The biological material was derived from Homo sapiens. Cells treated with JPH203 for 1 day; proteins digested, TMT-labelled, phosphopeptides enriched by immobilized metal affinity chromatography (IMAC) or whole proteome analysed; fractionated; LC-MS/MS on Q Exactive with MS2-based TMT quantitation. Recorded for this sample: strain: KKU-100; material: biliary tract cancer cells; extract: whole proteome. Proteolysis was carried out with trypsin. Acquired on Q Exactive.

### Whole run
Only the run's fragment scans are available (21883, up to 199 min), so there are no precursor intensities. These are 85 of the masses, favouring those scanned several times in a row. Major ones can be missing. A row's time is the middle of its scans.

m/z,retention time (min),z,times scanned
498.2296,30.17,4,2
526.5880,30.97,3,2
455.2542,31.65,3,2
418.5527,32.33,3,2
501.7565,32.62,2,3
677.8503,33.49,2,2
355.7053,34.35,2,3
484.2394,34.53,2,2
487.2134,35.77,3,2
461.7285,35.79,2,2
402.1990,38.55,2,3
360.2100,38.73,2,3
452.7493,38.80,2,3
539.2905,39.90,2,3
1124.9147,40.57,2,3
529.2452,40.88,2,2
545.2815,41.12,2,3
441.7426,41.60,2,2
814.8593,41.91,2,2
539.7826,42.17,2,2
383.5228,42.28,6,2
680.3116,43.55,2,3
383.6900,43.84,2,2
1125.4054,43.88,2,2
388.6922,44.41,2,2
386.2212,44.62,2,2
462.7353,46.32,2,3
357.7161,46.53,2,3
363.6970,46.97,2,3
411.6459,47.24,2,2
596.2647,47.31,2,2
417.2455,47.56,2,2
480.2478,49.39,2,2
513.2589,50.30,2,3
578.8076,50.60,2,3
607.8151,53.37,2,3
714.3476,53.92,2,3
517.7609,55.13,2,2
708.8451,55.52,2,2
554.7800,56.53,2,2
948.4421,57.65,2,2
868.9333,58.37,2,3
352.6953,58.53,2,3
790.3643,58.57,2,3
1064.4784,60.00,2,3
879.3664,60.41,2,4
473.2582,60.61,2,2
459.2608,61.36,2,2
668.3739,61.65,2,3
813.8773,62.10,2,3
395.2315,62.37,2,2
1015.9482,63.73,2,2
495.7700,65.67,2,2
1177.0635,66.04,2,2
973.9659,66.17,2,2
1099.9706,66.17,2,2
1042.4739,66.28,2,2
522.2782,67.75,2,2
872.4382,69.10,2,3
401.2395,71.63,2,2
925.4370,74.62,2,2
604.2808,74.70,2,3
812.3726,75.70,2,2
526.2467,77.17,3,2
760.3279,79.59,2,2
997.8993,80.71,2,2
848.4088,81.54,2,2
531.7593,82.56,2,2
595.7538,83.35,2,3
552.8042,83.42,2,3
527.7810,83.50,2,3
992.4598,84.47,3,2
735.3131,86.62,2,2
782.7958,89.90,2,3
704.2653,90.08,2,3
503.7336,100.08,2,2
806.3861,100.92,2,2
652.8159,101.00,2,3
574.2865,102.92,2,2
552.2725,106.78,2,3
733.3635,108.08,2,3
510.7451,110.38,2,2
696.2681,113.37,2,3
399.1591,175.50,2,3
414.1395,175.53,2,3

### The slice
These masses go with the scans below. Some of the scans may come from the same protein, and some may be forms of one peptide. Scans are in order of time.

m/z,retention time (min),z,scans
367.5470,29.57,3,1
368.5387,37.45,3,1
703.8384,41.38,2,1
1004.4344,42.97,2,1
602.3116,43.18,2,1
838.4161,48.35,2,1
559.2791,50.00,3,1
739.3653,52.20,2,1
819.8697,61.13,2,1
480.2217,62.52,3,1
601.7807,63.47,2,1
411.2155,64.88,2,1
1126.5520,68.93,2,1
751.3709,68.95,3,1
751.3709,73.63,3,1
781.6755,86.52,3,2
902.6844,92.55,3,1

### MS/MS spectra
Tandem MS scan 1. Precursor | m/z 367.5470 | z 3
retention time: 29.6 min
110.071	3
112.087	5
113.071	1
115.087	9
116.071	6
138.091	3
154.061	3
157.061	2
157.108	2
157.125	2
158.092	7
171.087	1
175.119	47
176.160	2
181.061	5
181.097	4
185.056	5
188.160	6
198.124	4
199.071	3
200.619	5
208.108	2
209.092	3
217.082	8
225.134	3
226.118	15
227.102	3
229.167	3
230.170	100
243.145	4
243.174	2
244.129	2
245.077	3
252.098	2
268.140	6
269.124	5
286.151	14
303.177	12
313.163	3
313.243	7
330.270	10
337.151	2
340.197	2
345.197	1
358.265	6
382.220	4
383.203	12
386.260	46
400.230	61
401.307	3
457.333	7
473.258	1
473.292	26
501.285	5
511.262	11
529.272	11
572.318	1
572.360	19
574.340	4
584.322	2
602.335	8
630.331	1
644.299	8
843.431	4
Leading candidate: VK[+229.1629]DEPQR (prob. 0.99)
Explained peaks: {"112.087": "imm. R-NH3", "157.108": "y1-H2O", "158.092": "y1-NH3", "175.119": "y1", "200.619": "y3++", "229.167": "b2++", "230.170": "intact tag", "286.151": "y2-NH3", "303.177": "y2", "382.220": "y3-H2O", "383.203": "y3-NH3", "400.230": "y3", "457.333": "b2", "501.285": "y6++", "511.262": "y4-H2O", "529.272": "y4", "572.360": "b3", "584.322": "internal K[+229.1629]DE-H2O", "602.335": "internal K[+229.1629]DE", "644.299": "y5"}

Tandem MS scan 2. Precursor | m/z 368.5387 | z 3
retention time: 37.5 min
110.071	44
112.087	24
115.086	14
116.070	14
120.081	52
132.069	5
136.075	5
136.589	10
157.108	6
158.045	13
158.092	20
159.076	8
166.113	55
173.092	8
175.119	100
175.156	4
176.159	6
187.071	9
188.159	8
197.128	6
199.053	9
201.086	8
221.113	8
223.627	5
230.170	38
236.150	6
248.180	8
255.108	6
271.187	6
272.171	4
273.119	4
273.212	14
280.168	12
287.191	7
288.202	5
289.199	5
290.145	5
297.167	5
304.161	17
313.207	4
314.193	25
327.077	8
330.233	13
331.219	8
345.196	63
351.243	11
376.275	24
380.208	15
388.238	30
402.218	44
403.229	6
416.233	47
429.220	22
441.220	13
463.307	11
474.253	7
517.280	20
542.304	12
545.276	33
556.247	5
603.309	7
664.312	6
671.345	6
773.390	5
Leading candidate: [+229.1629]-DAELDRR (prob. 0.99)
Explained peaks: {"112.087": "imm. R-NH3", "157.108": "y1-H2O", "158.092": "y1-NH3", "166.113": "y2++", "173.092": "internal AE-CO", "175.119": "y1", "201.086": "internal AE", "223.627": "y3++", "230.170": "intact tag", "280.168": "y4++", "313.207": "y2-H2O", "314.193": "y2-NH3", "331.219": "y2", "345.196": "b1", "380.208": "y6++", "388.238": "a2", "416.233": "b2", "429.220": "y3-NH3", "517.280": "a3", "542.304": "y4-NH3", "545.276": "b3", "671.345": "y5-NH3", "773.390": "b5"}

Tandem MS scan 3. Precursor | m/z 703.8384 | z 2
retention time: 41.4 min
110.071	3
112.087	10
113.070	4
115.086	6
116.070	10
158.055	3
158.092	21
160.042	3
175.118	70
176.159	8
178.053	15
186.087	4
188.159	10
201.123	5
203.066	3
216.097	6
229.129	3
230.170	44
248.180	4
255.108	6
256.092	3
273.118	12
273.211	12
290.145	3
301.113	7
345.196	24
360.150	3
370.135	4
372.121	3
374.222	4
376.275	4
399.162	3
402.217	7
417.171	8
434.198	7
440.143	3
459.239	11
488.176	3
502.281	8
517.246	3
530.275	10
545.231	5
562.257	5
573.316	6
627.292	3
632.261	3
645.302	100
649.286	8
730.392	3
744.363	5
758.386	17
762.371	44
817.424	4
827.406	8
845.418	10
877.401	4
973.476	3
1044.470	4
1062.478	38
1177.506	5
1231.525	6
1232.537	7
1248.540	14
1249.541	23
Leading candidate: [+229.1629]-DGGADISQGSDR (prob. 0.99)
Explained peaks: {"112.087": "imm. R-NH3", "158.092": "y1-NH3", "175.118": "y1", "186.087": "internal QG", "201.123": "internal IS", "203.066": "internal SD", "216.097": "internal SQ", "230.170": "intact tag", "273.118": "y2-NH3", "290.145": "y2", "301.113": "internal GGAD", "345.196": "b1", "360.150": "y3-NH3", "374.222": "a2", "402.217": "b2", "417.171": "y4-NH3", "434.198": "y4", "459.239": "b3", "502.281": "a4", "530.275": "b4", "545.231": "y5-NH3", "562.257": "y5", "627.292": "b5-H2O", "632.261": "y6-NH3", "645.302": "b5", "649.286": "y6", "730.392": "a6", "744.363": "y7-H2O", "758.386": "b6", "762.371": "y7", "817.424": "a7", "827.406": "b7-H2O", "845.418": "b7", "877.401": "y8", "973.476": "b8", "1044.470": "y11-H2O", "1062.478": "y11"}

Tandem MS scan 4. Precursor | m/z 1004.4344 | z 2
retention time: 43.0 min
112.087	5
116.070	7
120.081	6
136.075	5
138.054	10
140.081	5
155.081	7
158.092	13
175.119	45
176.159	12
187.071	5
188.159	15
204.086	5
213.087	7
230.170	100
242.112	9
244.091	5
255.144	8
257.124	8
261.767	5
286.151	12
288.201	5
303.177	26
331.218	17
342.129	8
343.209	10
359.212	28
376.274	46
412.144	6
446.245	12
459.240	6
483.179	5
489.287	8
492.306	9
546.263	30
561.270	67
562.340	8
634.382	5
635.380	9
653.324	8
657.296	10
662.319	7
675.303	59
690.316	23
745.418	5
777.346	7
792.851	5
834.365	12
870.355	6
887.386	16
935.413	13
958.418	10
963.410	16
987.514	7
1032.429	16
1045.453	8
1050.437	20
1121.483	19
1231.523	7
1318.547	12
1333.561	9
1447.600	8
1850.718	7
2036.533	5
Leading candidate: [+229.1629]-ESDESGESAPDEGGEGAR (prob. 0.99)
Explained peaks: {"112.087": "imm. R-NH3", "158.092": "y1-NH3", "175.119": "y1", "187.071": "internal GE", "213.087": "internal PD", "230.170": "intact tag", "244.091": "internal EGG", "286.151": "y3-NH3", "303.177": "y3", "331.218": "a1", "342.129": "internal PDE", "359.212": "b1", "446.245": "b2", "546.263": "y6", "561.270": "b3", "657.296": "y7-H2O", "662.319": "a4", "675.303": "y7", "690.316": "b4", "777.346": "b5", "834.365": "b6", "870.355": "y9-NH3", "887.386": "y9", "935.413": "a7", "958.418": "y10", "963.410": "b7", "1032.429": "b8-H2O", "1045.453": "y11", "1050.437": "b8", "1121.483": "b9", "1231.523": "y13", "1318.547": "y14", "1333.561": "b11", "1447.600": "y15"}

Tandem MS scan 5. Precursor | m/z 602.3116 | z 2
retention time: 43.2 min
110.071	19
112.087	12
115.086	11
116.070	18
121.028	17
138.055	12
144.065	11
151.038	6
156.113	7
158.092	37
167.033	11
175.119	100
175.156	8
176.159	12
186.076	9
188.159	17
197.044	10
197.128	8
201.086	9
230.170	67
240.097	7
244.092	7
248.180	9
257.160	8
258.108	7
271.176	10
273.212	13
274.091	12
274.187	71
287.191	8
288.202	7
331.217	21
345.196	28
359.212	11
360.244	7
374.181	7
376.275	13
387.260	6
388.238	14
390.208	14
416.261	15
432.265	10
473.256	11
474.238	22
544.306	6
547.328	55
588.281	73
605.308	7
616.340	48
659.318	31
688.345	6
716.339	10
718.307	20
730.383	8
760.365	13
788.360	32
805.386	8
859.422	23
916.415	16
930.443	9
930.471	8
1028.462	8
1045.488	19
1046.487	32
Leading candidate: [+229.1629]-EDNQVDVR (prob. 0.99)
Explained peaks: {"112.087": "imm. R-NH3", "158.092": "y1-NH3", "175.119": "y1", "230.170": "intact tag", "257.160": "y2-NH3", "274.187": "y2", "331.217": "a1", "359.212": "b1", "474.238": "b2", "588.281": "b3", "616.340": "y5", "688.345": "a4", "716.339": "b4", "730.383": "y6", "930.443": "b6"}

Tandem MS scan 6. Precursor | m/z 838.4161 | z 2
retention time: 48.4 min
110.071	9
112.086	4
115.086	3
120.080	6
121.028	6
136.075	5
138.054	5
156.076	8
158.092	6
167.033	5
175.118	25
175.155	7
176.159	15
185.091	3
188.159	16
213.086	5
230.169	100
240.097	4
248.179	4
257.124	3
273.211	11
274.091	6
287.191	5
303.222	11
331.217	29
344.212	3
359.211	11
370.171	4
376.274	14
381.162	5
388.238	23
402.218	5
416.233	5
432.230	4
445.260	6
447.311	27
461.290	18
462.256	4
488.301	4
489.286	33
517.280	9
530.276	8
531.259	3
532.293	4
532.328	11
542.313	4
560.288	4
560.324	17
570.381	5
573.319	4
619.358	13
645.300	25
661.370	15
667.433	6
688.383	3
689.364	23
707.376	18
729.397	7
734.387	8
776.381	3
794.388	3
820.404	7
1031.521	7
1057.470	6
Leading candidate: [+229.1629]-EGNN[+0.9840]PAEN[+0.9840]GDAK[+229.1629] (prob. 0.70) or [+229.1629]-EGN[+0.9840]NPAEN[+0.9840]GDAK[+229.1629] (prob. 0.30)
These differ only in where the modification sits.
Explained peaks (best match): {"230.169": "intact tag", "331.217": "a1", "359.211": "b1", "376.274": "y1", "388.238": "a2", "416.233": "b2", "447.311": "y2", "530.276": "b3", "619.358": "y4", "645.300": "b4", "734.387": "y5", "1031.521": "y8", "1057.470": "b8"}

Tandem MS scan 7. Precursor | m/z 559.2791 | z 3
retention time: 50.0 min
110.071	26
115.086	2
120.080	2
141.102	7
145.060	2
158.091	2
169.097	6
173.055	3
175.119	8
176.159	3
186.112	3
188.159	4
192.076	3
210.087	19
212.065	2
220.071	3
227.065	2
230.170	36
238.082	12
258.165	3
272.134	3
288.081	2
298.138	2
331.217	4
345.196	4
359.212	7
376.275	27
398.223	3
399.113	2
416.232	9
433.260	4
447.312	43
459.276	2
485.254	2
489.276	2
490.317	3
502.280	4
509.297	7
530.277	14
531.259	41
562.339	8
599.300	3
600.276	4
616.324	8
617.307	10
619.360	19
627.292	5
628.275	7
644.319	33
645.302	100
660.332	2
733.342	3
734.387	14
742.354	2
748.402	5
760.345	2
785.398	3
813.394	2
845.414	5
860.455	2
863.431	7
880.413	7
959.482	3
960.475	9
Leading candidate: [+229.1629]-EGN[+0.9840]NPAEN[+0.9840]GDAK[+229.1629] (prob. 0.55) or [+229.1629]-EGNN[+0.9840]PAEN[+0.9840]GDAK[+229.1629] (prob. 0.40)
These differ only in where the modification sits.
Explained peaks (best match): {"141.102": "internal PA-CO", "145.060": "internal GN[+0.9840]-CO", "169.097": "internal PA", "173.055": "internal GN[+0.9840]", "230.170": "intact tag", "288.081": "internal N[+0.9840]GD", "298.138": "internal PAE", "331.217": "a1", "359.212": "b1", "376.275": "y1", "398.223": "b2-H2O", "416.232": "b2", "447.312": "y2", "531.259": "b3", "562.339": "y3", "617.307": "a4", "619.360": "y4", "627.292": "b4-H2O", "628.275": "b4-NH3", "645.302": "b4", "734.387": "y5", "742.354": "b5", "785.398": "a6", "813.394": "b6", "845.414": "y6-H2O", "863.431": "y6"}

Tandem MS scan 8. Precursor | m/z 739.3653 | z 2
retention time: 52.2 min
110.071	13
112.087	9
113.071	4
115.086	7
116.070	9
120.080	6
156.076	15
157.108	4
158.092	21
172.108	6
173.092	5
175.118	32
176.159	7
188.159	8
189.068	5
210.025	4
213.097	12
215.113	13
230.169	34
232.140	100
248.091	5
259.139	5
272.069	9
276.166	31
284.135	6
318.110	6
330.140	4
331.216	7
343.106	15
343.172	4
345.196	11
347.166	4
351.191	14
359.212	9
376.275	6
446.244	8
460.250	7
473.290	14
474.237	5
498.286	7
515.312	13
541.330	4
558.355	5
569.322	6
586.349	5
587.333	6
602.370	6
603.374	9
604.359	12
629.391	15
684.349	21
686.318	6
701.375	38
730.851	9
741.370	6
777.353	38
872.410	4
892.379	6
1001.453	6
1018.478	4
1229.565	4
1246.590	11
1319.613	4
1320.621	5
Leading candidate: [+229.1629]-ERAN[+0.9840]GMELDGR (prob. 0.99)
Explained peaks: {"112.087": "imm. R-NH3", "157.108": "y1-H2O", "158.092": "y1-NH3", "175.118": "y1", "189.068": "internal GM", "215.113": "y2-NH3", "230.169": "intact tag", "232.140": "y2", "318.110": "internal GME", "330.140": "y3-NH3", "331.216": "a1", "343.172": "internal RAN[+0.9840]", "347.166": "y3", "359.212": "b1", "460.250": "y4", "498.286": "b2-NH3", "515.312": "b2", "558.355": "a3", "569.322": "b3-NH3", "586.349": "b3", "684.349": "b4-NH3", "701.375": "b4", "730.851": "parent-NH3++", "741.370": "b5-NH3", "777.353": "y7", "872.410": "b6-NH3", "892.379": "y8", "1001.453": "b7-NH3", "1018.478": "b7", "1229.565": "b9-NH3", "1246.590": "b9"}

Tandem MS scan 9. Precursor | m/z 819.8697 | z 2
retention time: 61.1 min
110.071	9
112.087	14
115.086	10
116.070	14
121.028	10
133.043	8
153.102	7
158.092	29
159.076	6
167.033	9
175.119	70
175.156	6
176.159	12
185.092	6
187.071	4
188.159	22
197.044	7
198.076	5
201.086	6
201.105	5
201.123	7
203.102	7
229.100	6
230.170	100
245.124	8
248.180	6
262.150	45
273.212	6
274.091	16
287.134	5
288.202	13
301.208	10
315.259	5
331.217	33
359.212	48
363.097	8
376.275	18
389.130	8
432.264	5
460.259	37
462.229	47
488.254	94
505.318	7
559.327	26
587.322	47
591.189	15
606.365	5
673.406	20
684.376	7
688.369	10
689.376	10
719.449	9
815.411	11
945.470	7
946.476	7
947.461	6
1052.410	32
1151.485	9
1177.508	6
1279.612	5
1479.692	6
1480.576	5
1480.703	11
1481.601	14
Leading candidate: [+229.1629]-EEVPMC[+57.0215]SDAESR (prob. 0.99)
Explained peaks: {"112.087": "imm. R-NH3", "133.043": "imm. C(cam)", "158.092": "y1-NH3", "159.076": "internal DA-CO", "175.119": "y1", "187.071": "internal DA", "201.086": "internal AE", "201.105": "internal PM-CO", "229.100": "internal PM", "230.170": "intact tag", "245.124": "y2-NH3", "262.150": "y2", "331.217": "a1", "359.212": "b1", "363.097": "internal C[+57.0215]SD", "389.130": "internal PMC[+57.0215]", "460.259": "a2", "462.229": "y4", "488.254": "b2", "559.327": "a3", "587.322": "b3", "591.189": "internal PMC[+57.0215]SD", "684.376": "b4", "815.411": "b5", "1052.410": "y9", "1151.485": "y10", "1177.508": "b8"}

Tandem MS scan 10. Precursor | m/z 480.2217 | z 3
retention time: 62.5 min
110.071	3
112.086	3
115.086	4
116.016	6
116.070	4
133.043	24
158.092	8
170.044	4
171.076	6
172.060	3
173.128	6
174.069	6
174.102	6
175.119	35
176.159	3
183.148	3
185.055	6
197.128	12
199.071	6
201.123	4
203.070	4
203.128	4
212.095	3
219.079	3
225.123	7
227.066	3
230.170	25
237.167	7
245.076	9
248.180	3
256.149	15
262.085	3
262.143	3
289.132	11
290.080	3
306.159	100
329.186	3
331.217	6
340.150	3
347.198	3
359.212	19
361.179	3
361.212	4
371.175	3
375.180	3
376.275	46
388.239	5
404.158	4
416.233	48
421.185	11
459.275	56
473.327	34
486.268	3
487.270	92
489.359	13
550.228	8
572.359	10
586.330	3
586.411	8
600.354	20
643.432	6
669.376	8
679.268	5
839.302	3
Leading candidate: [+229.1629]-EGALC[+57.0215]EEN[+0.9840]MR (prob. 0.99)
Explained peaks: {"112.086": "imm. R-NH3", "133.043": "imm. C(cam)", "158.092": "y1-NH3", "175.119": "y1", "227.066": "internal EN[+0.9840]-H2O", "230.170": "intact tag", "245.076": "internal EN[+0.9840]", "262.085": "internal C[+57.0215]E-CO", "289.132": "y2-NH3", "290.080": "internal C[+57.0215]E", "306.159": "y2", "331.217": "a1", "359.212": "b1", "388.239": "a2", "404.158": "y3-NH3", "416.233": "b2", "421.185": "y3", "459.275": "a3", "487.270": "b3", "550.228": "y4", "572.359": "a4", "600.354": "b4", "679.268": "y5", "839.302": "y6"}

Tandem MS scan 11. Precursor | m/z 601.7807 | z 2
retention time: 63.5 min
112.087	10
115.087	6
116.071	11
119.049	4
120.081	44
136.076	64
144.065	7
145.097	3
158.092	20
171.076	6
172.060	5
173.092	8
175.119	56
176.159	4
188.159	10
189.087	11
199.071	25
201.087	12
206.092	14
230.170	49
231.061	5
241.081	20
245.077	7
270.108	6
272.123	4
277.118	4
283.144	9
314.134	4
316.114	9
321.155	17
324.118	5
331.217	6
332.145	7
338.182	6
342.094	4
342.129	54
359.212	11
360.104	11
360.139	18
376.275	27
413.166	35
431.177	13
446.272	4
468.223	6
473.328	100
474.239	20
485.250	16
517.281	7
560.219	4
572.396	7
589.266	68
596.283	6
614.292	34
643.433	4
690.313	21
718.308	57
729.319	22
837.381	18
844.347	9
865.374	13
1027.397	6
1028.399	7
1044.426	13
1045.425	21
Leading candidate: [+229.1629]-EDDEFYR (prob. 0.99)
Explained peaks: {"112.087": "imm. R-NH3", "120.081": "imm. F", "136.076": "imm. Y", "158.092": "y1-NH3", "175.119": "y1", "230.170": "intact tag", "231.061": "internal DD", "245.077": "internal DE", "277.118": "internal EF", "321.155": "y2-NH3", "331.217": "a1", "338.182": "y2", "342.094": "internal DDE-H2O", "359.212": "b1", "360.104": "internal DDE", "468.223": "y3-NH3", "474.239": "b2", "485.250": "y3", "589.266": "b3", "596.283": "y4-H2O", "614.292": "y4", "690.313": "a4", "718.308": "b4", "729.319": "y5", "837.381": "a5", "844.347": "y6", "865.374": "b5"}

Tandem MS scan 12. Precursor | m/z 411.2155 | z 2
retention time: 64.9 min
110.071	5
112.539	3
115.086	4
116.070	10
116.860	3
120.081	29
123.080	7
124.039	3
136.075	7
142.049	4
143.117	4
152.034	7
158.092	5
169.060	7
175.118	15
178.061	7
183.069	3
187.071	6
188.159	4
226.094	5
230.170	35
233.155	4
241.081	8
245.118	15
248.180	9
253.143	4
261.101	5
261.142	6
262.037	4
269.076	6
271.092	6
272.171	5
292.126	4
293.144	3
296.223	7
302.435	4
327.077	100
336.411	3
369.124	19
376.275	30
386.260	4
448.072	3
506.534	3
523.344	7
Leading candidate: no reliable match

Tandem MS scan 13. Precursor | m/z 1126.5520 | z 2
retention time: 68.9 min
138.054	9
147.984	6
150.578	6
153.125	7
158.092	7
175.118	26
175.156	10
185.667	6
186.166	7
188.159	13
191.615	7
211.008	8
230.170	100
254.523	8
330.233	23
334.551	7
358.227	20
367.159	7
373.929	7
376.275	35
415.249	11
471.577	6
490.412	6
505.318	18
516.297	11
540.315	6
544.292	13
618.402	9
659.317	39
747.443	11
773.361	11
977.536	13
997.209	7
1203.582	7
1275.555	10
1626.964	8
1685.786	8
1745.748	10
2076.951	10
Leading candidate: [+229.1629]-QGEDNSTAQDTEELEK[+229.1629] (prob. 0.99)
Explained peaks: {"230.170": "intact tag", "330.233": "a1", "358.227": "b1", "376.275": "y1", "415.249": "b2", "505.318": "y2", "516.297": "a3", "544.292": "b3", "618.402": "y3", "659.317": "b4", "747.443": "y4", "773.361": "b5", "977.536": "y6", "1203.582": "y8-NH3", "1275.555": "b10"}

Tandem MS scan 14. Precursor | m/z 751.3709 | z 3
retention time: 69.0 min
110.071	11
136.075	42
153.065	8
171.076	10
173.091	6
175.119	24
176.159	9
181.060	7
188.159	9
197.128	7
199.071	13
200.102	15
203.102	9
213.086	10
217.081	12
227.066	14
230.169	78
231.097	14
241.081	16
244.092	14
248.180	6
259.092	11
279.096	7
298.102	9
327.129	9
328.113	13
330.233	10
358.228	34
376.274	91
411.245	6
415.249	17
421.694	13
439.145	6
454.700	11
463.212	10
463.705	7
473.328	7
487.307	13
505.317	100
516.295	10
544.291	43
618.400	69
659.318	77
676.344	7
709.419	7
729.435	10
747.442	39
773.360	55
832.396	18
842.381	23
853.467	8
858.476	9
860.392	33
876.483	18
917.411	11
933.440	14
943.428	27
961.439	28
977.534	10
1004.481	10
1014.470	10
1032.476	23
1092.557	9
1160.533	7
The same neutral mass as scan 13, in a different charge state and at about the same time. The peaks in common include that scan's b3, b4, b5, y1, y2, y3, y4 and y6.
Leading candidate: [+229.1629]-QGEDNSTAQDTEELEK[+229.1629] (prob. 0.99)
Explained peaks: {"173.091": "internal TA", "199.071": "internal DT-H2O", "200.102": "internal AQ", "203.102": "internal TE-CO", "213.086": "internal TE-H2O", "217.081": "internal DT", "230.169": "intact tag", "231.097": "internal TE", "241.081": "internal EE-H2O", "244.092": "internal QD", "259.092": "internal EE", "330.233": "a1", "358.228": "b1", "376.274": "y1", "415.249": "b2", "487.307": "y2-H2O", "505.317": "y2", "516.295": "a3", "544.291": "b3", "618.400": "y3", "659.318": "b4", "729.435": "y4-H2O", "747.442": "y4", "773.360": "b5", "832.396": "a6", "842.381": "b6-H2O", "858.476": "y5-H2O", "860.392": "b6", "876.483": "y5", "933.440": "a7", "943.428": "b7-H2O", "961.439": "b7", "977.534": "y6", "1004.481": "a8", "1014.470": "b8-H2O", "1032.476": "b8", "1092.557": "y7", "1160.533": "b9"}

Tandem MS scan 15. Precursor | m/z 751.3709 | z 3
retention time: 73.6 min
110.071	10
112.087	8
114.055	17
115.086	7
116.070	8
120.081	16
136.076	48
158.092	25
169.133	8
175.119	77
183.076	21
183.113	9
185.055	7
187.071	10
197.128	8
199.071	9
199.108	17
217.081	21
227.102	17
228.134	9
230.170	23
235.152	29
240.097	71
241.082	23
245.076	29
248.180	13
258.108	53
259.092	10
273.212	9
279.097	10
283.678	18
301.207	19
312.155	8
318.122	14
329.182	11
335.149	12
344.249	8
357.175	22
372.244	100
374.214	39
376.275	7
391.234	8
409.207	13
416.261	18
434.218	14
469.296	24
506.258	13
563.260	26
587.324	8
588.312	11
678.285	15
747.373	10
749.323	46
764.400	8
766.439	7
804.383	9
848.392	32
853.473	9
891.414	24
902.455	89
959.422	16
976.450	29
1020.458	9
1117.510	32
Leading candidate: [+229.1629]-AAPPPVDEEPESSEVDAAGR (prob. 0.99)
Explained peaks: {"112.087": "imm. R-NH3", "158.092": "y1-NH3", "175.119": "y1", "230.170": "intact tag", "258.108": "internal DAA", "273.212": "a1", "301.207": "b1", "312.155": "internal PVD", "344.249": "a2", "357.175": "internal VDAA", "372.244": "b2", "374.214": "y4", "391.234": "internal PPPV", "409.207": "internal PPVD", "469.296": "b3", "506.258": "internal PPPVD", "588.312": "y6", "804.383": "y8", "891.414": "y9", "976.450": "y19++", "1020.458": "y10", "1117.510": "y11"}

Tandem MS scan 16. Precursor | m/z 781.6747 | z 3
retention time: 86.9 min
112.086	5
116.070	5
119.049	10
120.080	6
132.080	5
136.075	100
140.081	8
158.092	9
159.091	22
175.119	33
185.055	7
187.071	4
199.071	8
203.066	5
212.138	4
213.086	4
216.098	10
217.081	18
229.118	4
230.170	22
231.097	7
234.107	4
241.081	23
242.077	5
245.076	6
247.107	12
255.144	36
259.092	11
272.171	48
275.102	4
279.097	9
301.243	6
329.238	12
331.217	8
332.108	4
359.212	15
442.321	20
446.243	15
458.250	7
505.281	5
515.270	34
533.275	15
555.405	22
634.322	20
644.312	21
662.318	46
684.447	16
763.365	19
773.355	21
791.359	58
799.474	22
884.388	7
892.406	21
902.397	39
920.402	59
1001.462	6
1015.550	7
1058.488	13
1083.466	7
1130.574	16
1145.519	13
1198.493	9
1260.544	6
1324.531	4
Leading candidate: [+229.1629]-ESSEEEYDSGVEEEGWPR (prob. 0.99)
Explained peaks: {"112.086": "imm. R-NH3", "136.075": "imm. Y", "158.092": "y1-NH3", "159.091": "imm. W", "175.119": "y1", "185.055": "internal DS-H2O", "187.071": "internal EG", "199.071": "internal SE-H2O", "203.066": "internal DS", "217.081": "internal SE", "229.118": "internal VE", "230.170": "intact tag", "231.097": "internal EE-CO", "241.081": "internal EE-H2O", "255.144": "y2-NH3", "259.092": "internal EE", "272.171": "y2", "279.097": "internal YD", "331.217": "a1", "359.212": "b1", "446.243": "b2", "458.250": "y3", "505.281": "a3", "515.270": "y4", "533.275": "b3", "634.322": "a4", "644.312": "y5", "662.318": "b4", "763.365": "a5", "773.355": "y6", "791.359": "b5", "884.388": "y7-H2O", "892.406": "a6", "902.397": "y7", "920.402": "b6", "1001.462": "y8", "1058.488": "y9", "1083.466": "b7", "1145.519": "y10", "1198.493": "b8", "1260.544": "y11", "1324.531": "b10-H2O"}

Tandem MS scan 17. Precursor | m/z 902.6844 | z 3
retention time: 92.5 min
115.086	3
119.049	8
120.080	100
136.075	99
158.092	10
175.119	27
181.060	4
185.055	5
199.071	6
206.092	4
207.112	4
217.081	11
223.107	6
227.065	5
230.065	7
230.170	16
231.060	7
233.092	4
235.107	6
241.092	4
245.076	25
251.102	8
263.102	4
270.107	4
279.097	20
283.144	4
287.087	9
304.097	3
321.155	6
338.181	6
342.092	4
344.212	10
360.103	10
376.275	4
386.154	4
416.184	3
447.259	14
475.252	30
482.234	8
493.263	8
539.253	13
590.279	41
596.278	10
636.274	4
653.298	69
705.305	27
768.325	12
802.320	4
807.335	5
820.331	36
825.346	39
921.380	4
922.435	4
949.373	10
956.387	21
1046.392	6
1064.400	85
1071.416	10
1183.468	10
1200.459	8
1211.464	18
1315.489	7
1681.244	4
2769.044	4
Leading candidate: unidentified

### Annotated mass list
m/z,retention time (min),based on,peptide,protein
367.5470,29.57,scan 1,VK[+229.1629]DEPQR,HMGN2 (or a close relative)
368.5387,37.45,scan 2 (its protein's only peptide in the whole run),[+229.1629]-DAELDRR,CCDC9B (rests on one peptide)
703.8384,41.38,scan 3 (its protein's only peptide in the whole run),[+229.1629]-DGGADISQGSDR,URB2 (rests on one peptide)
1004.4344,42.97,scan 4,[+229.1629]-ESDESGESAPDEGGEGAR,ATG9A
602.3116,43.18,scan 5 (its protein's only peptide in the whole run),[+229.1629]-EDNQVDVR,ZMYND11 (rests on one peptide)
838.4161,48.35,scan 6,[+229.1629]-EGNN[+0.9840]PAEN[+0.9840]GDAK[+229.1629] (site uncertain),HMGN2
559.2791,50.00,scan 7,[+229.1629]-EGN[+0.9840]NPAEN[+0.9840]GDAK[+229.1629] (site uncertain),HMGN2
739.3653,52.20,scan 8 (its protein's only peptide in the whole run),[+229.1629]-ERAN[+0.9840]GMELDGR,TRA2B (or a close relative) (rests on one peptide)
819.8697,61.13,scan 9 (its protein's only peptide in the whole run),[+229.1629]-EEVPMC[+57.0215]SDAESR,FAM120B (rests on one peptide)
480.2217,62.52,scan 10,[+229.1629]-EGALC[+57.0215]EEN[+0.9840]MR,EEF2
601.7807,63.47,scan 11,[+229.1629]-EDDEFYR,B4GALT7
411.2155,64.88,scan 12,unknown,-
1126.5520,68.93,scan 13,[+229.1629]-QGEDNSTAQDTEELEK[+229.1629],MTDH
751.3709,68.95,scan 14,[+229.1629]-QGEDNSTAQDTEELEK[+229.1629],MTDH
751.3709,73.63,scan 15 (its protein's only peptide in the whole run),[+229.1629]-AAPPPVDEEPESSEVDAAGR,SPECC1 (rests on one peptide)
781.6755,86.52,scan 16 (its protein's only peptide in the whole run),[+229.1629]-ESSEEEYDSGVEEEGWPR,CLPX (rests on one peptide)
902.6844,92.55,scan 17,unknown,-

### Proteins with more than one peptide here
- Scans 1, 6 and 7: 2 peptides of Non-histone chromosomal protein HMG-17 (HMGN2, P05204). These scans cover residues 17-23 and 65-76 of its 90 residues. 1 of the peptides could also come from a close relative.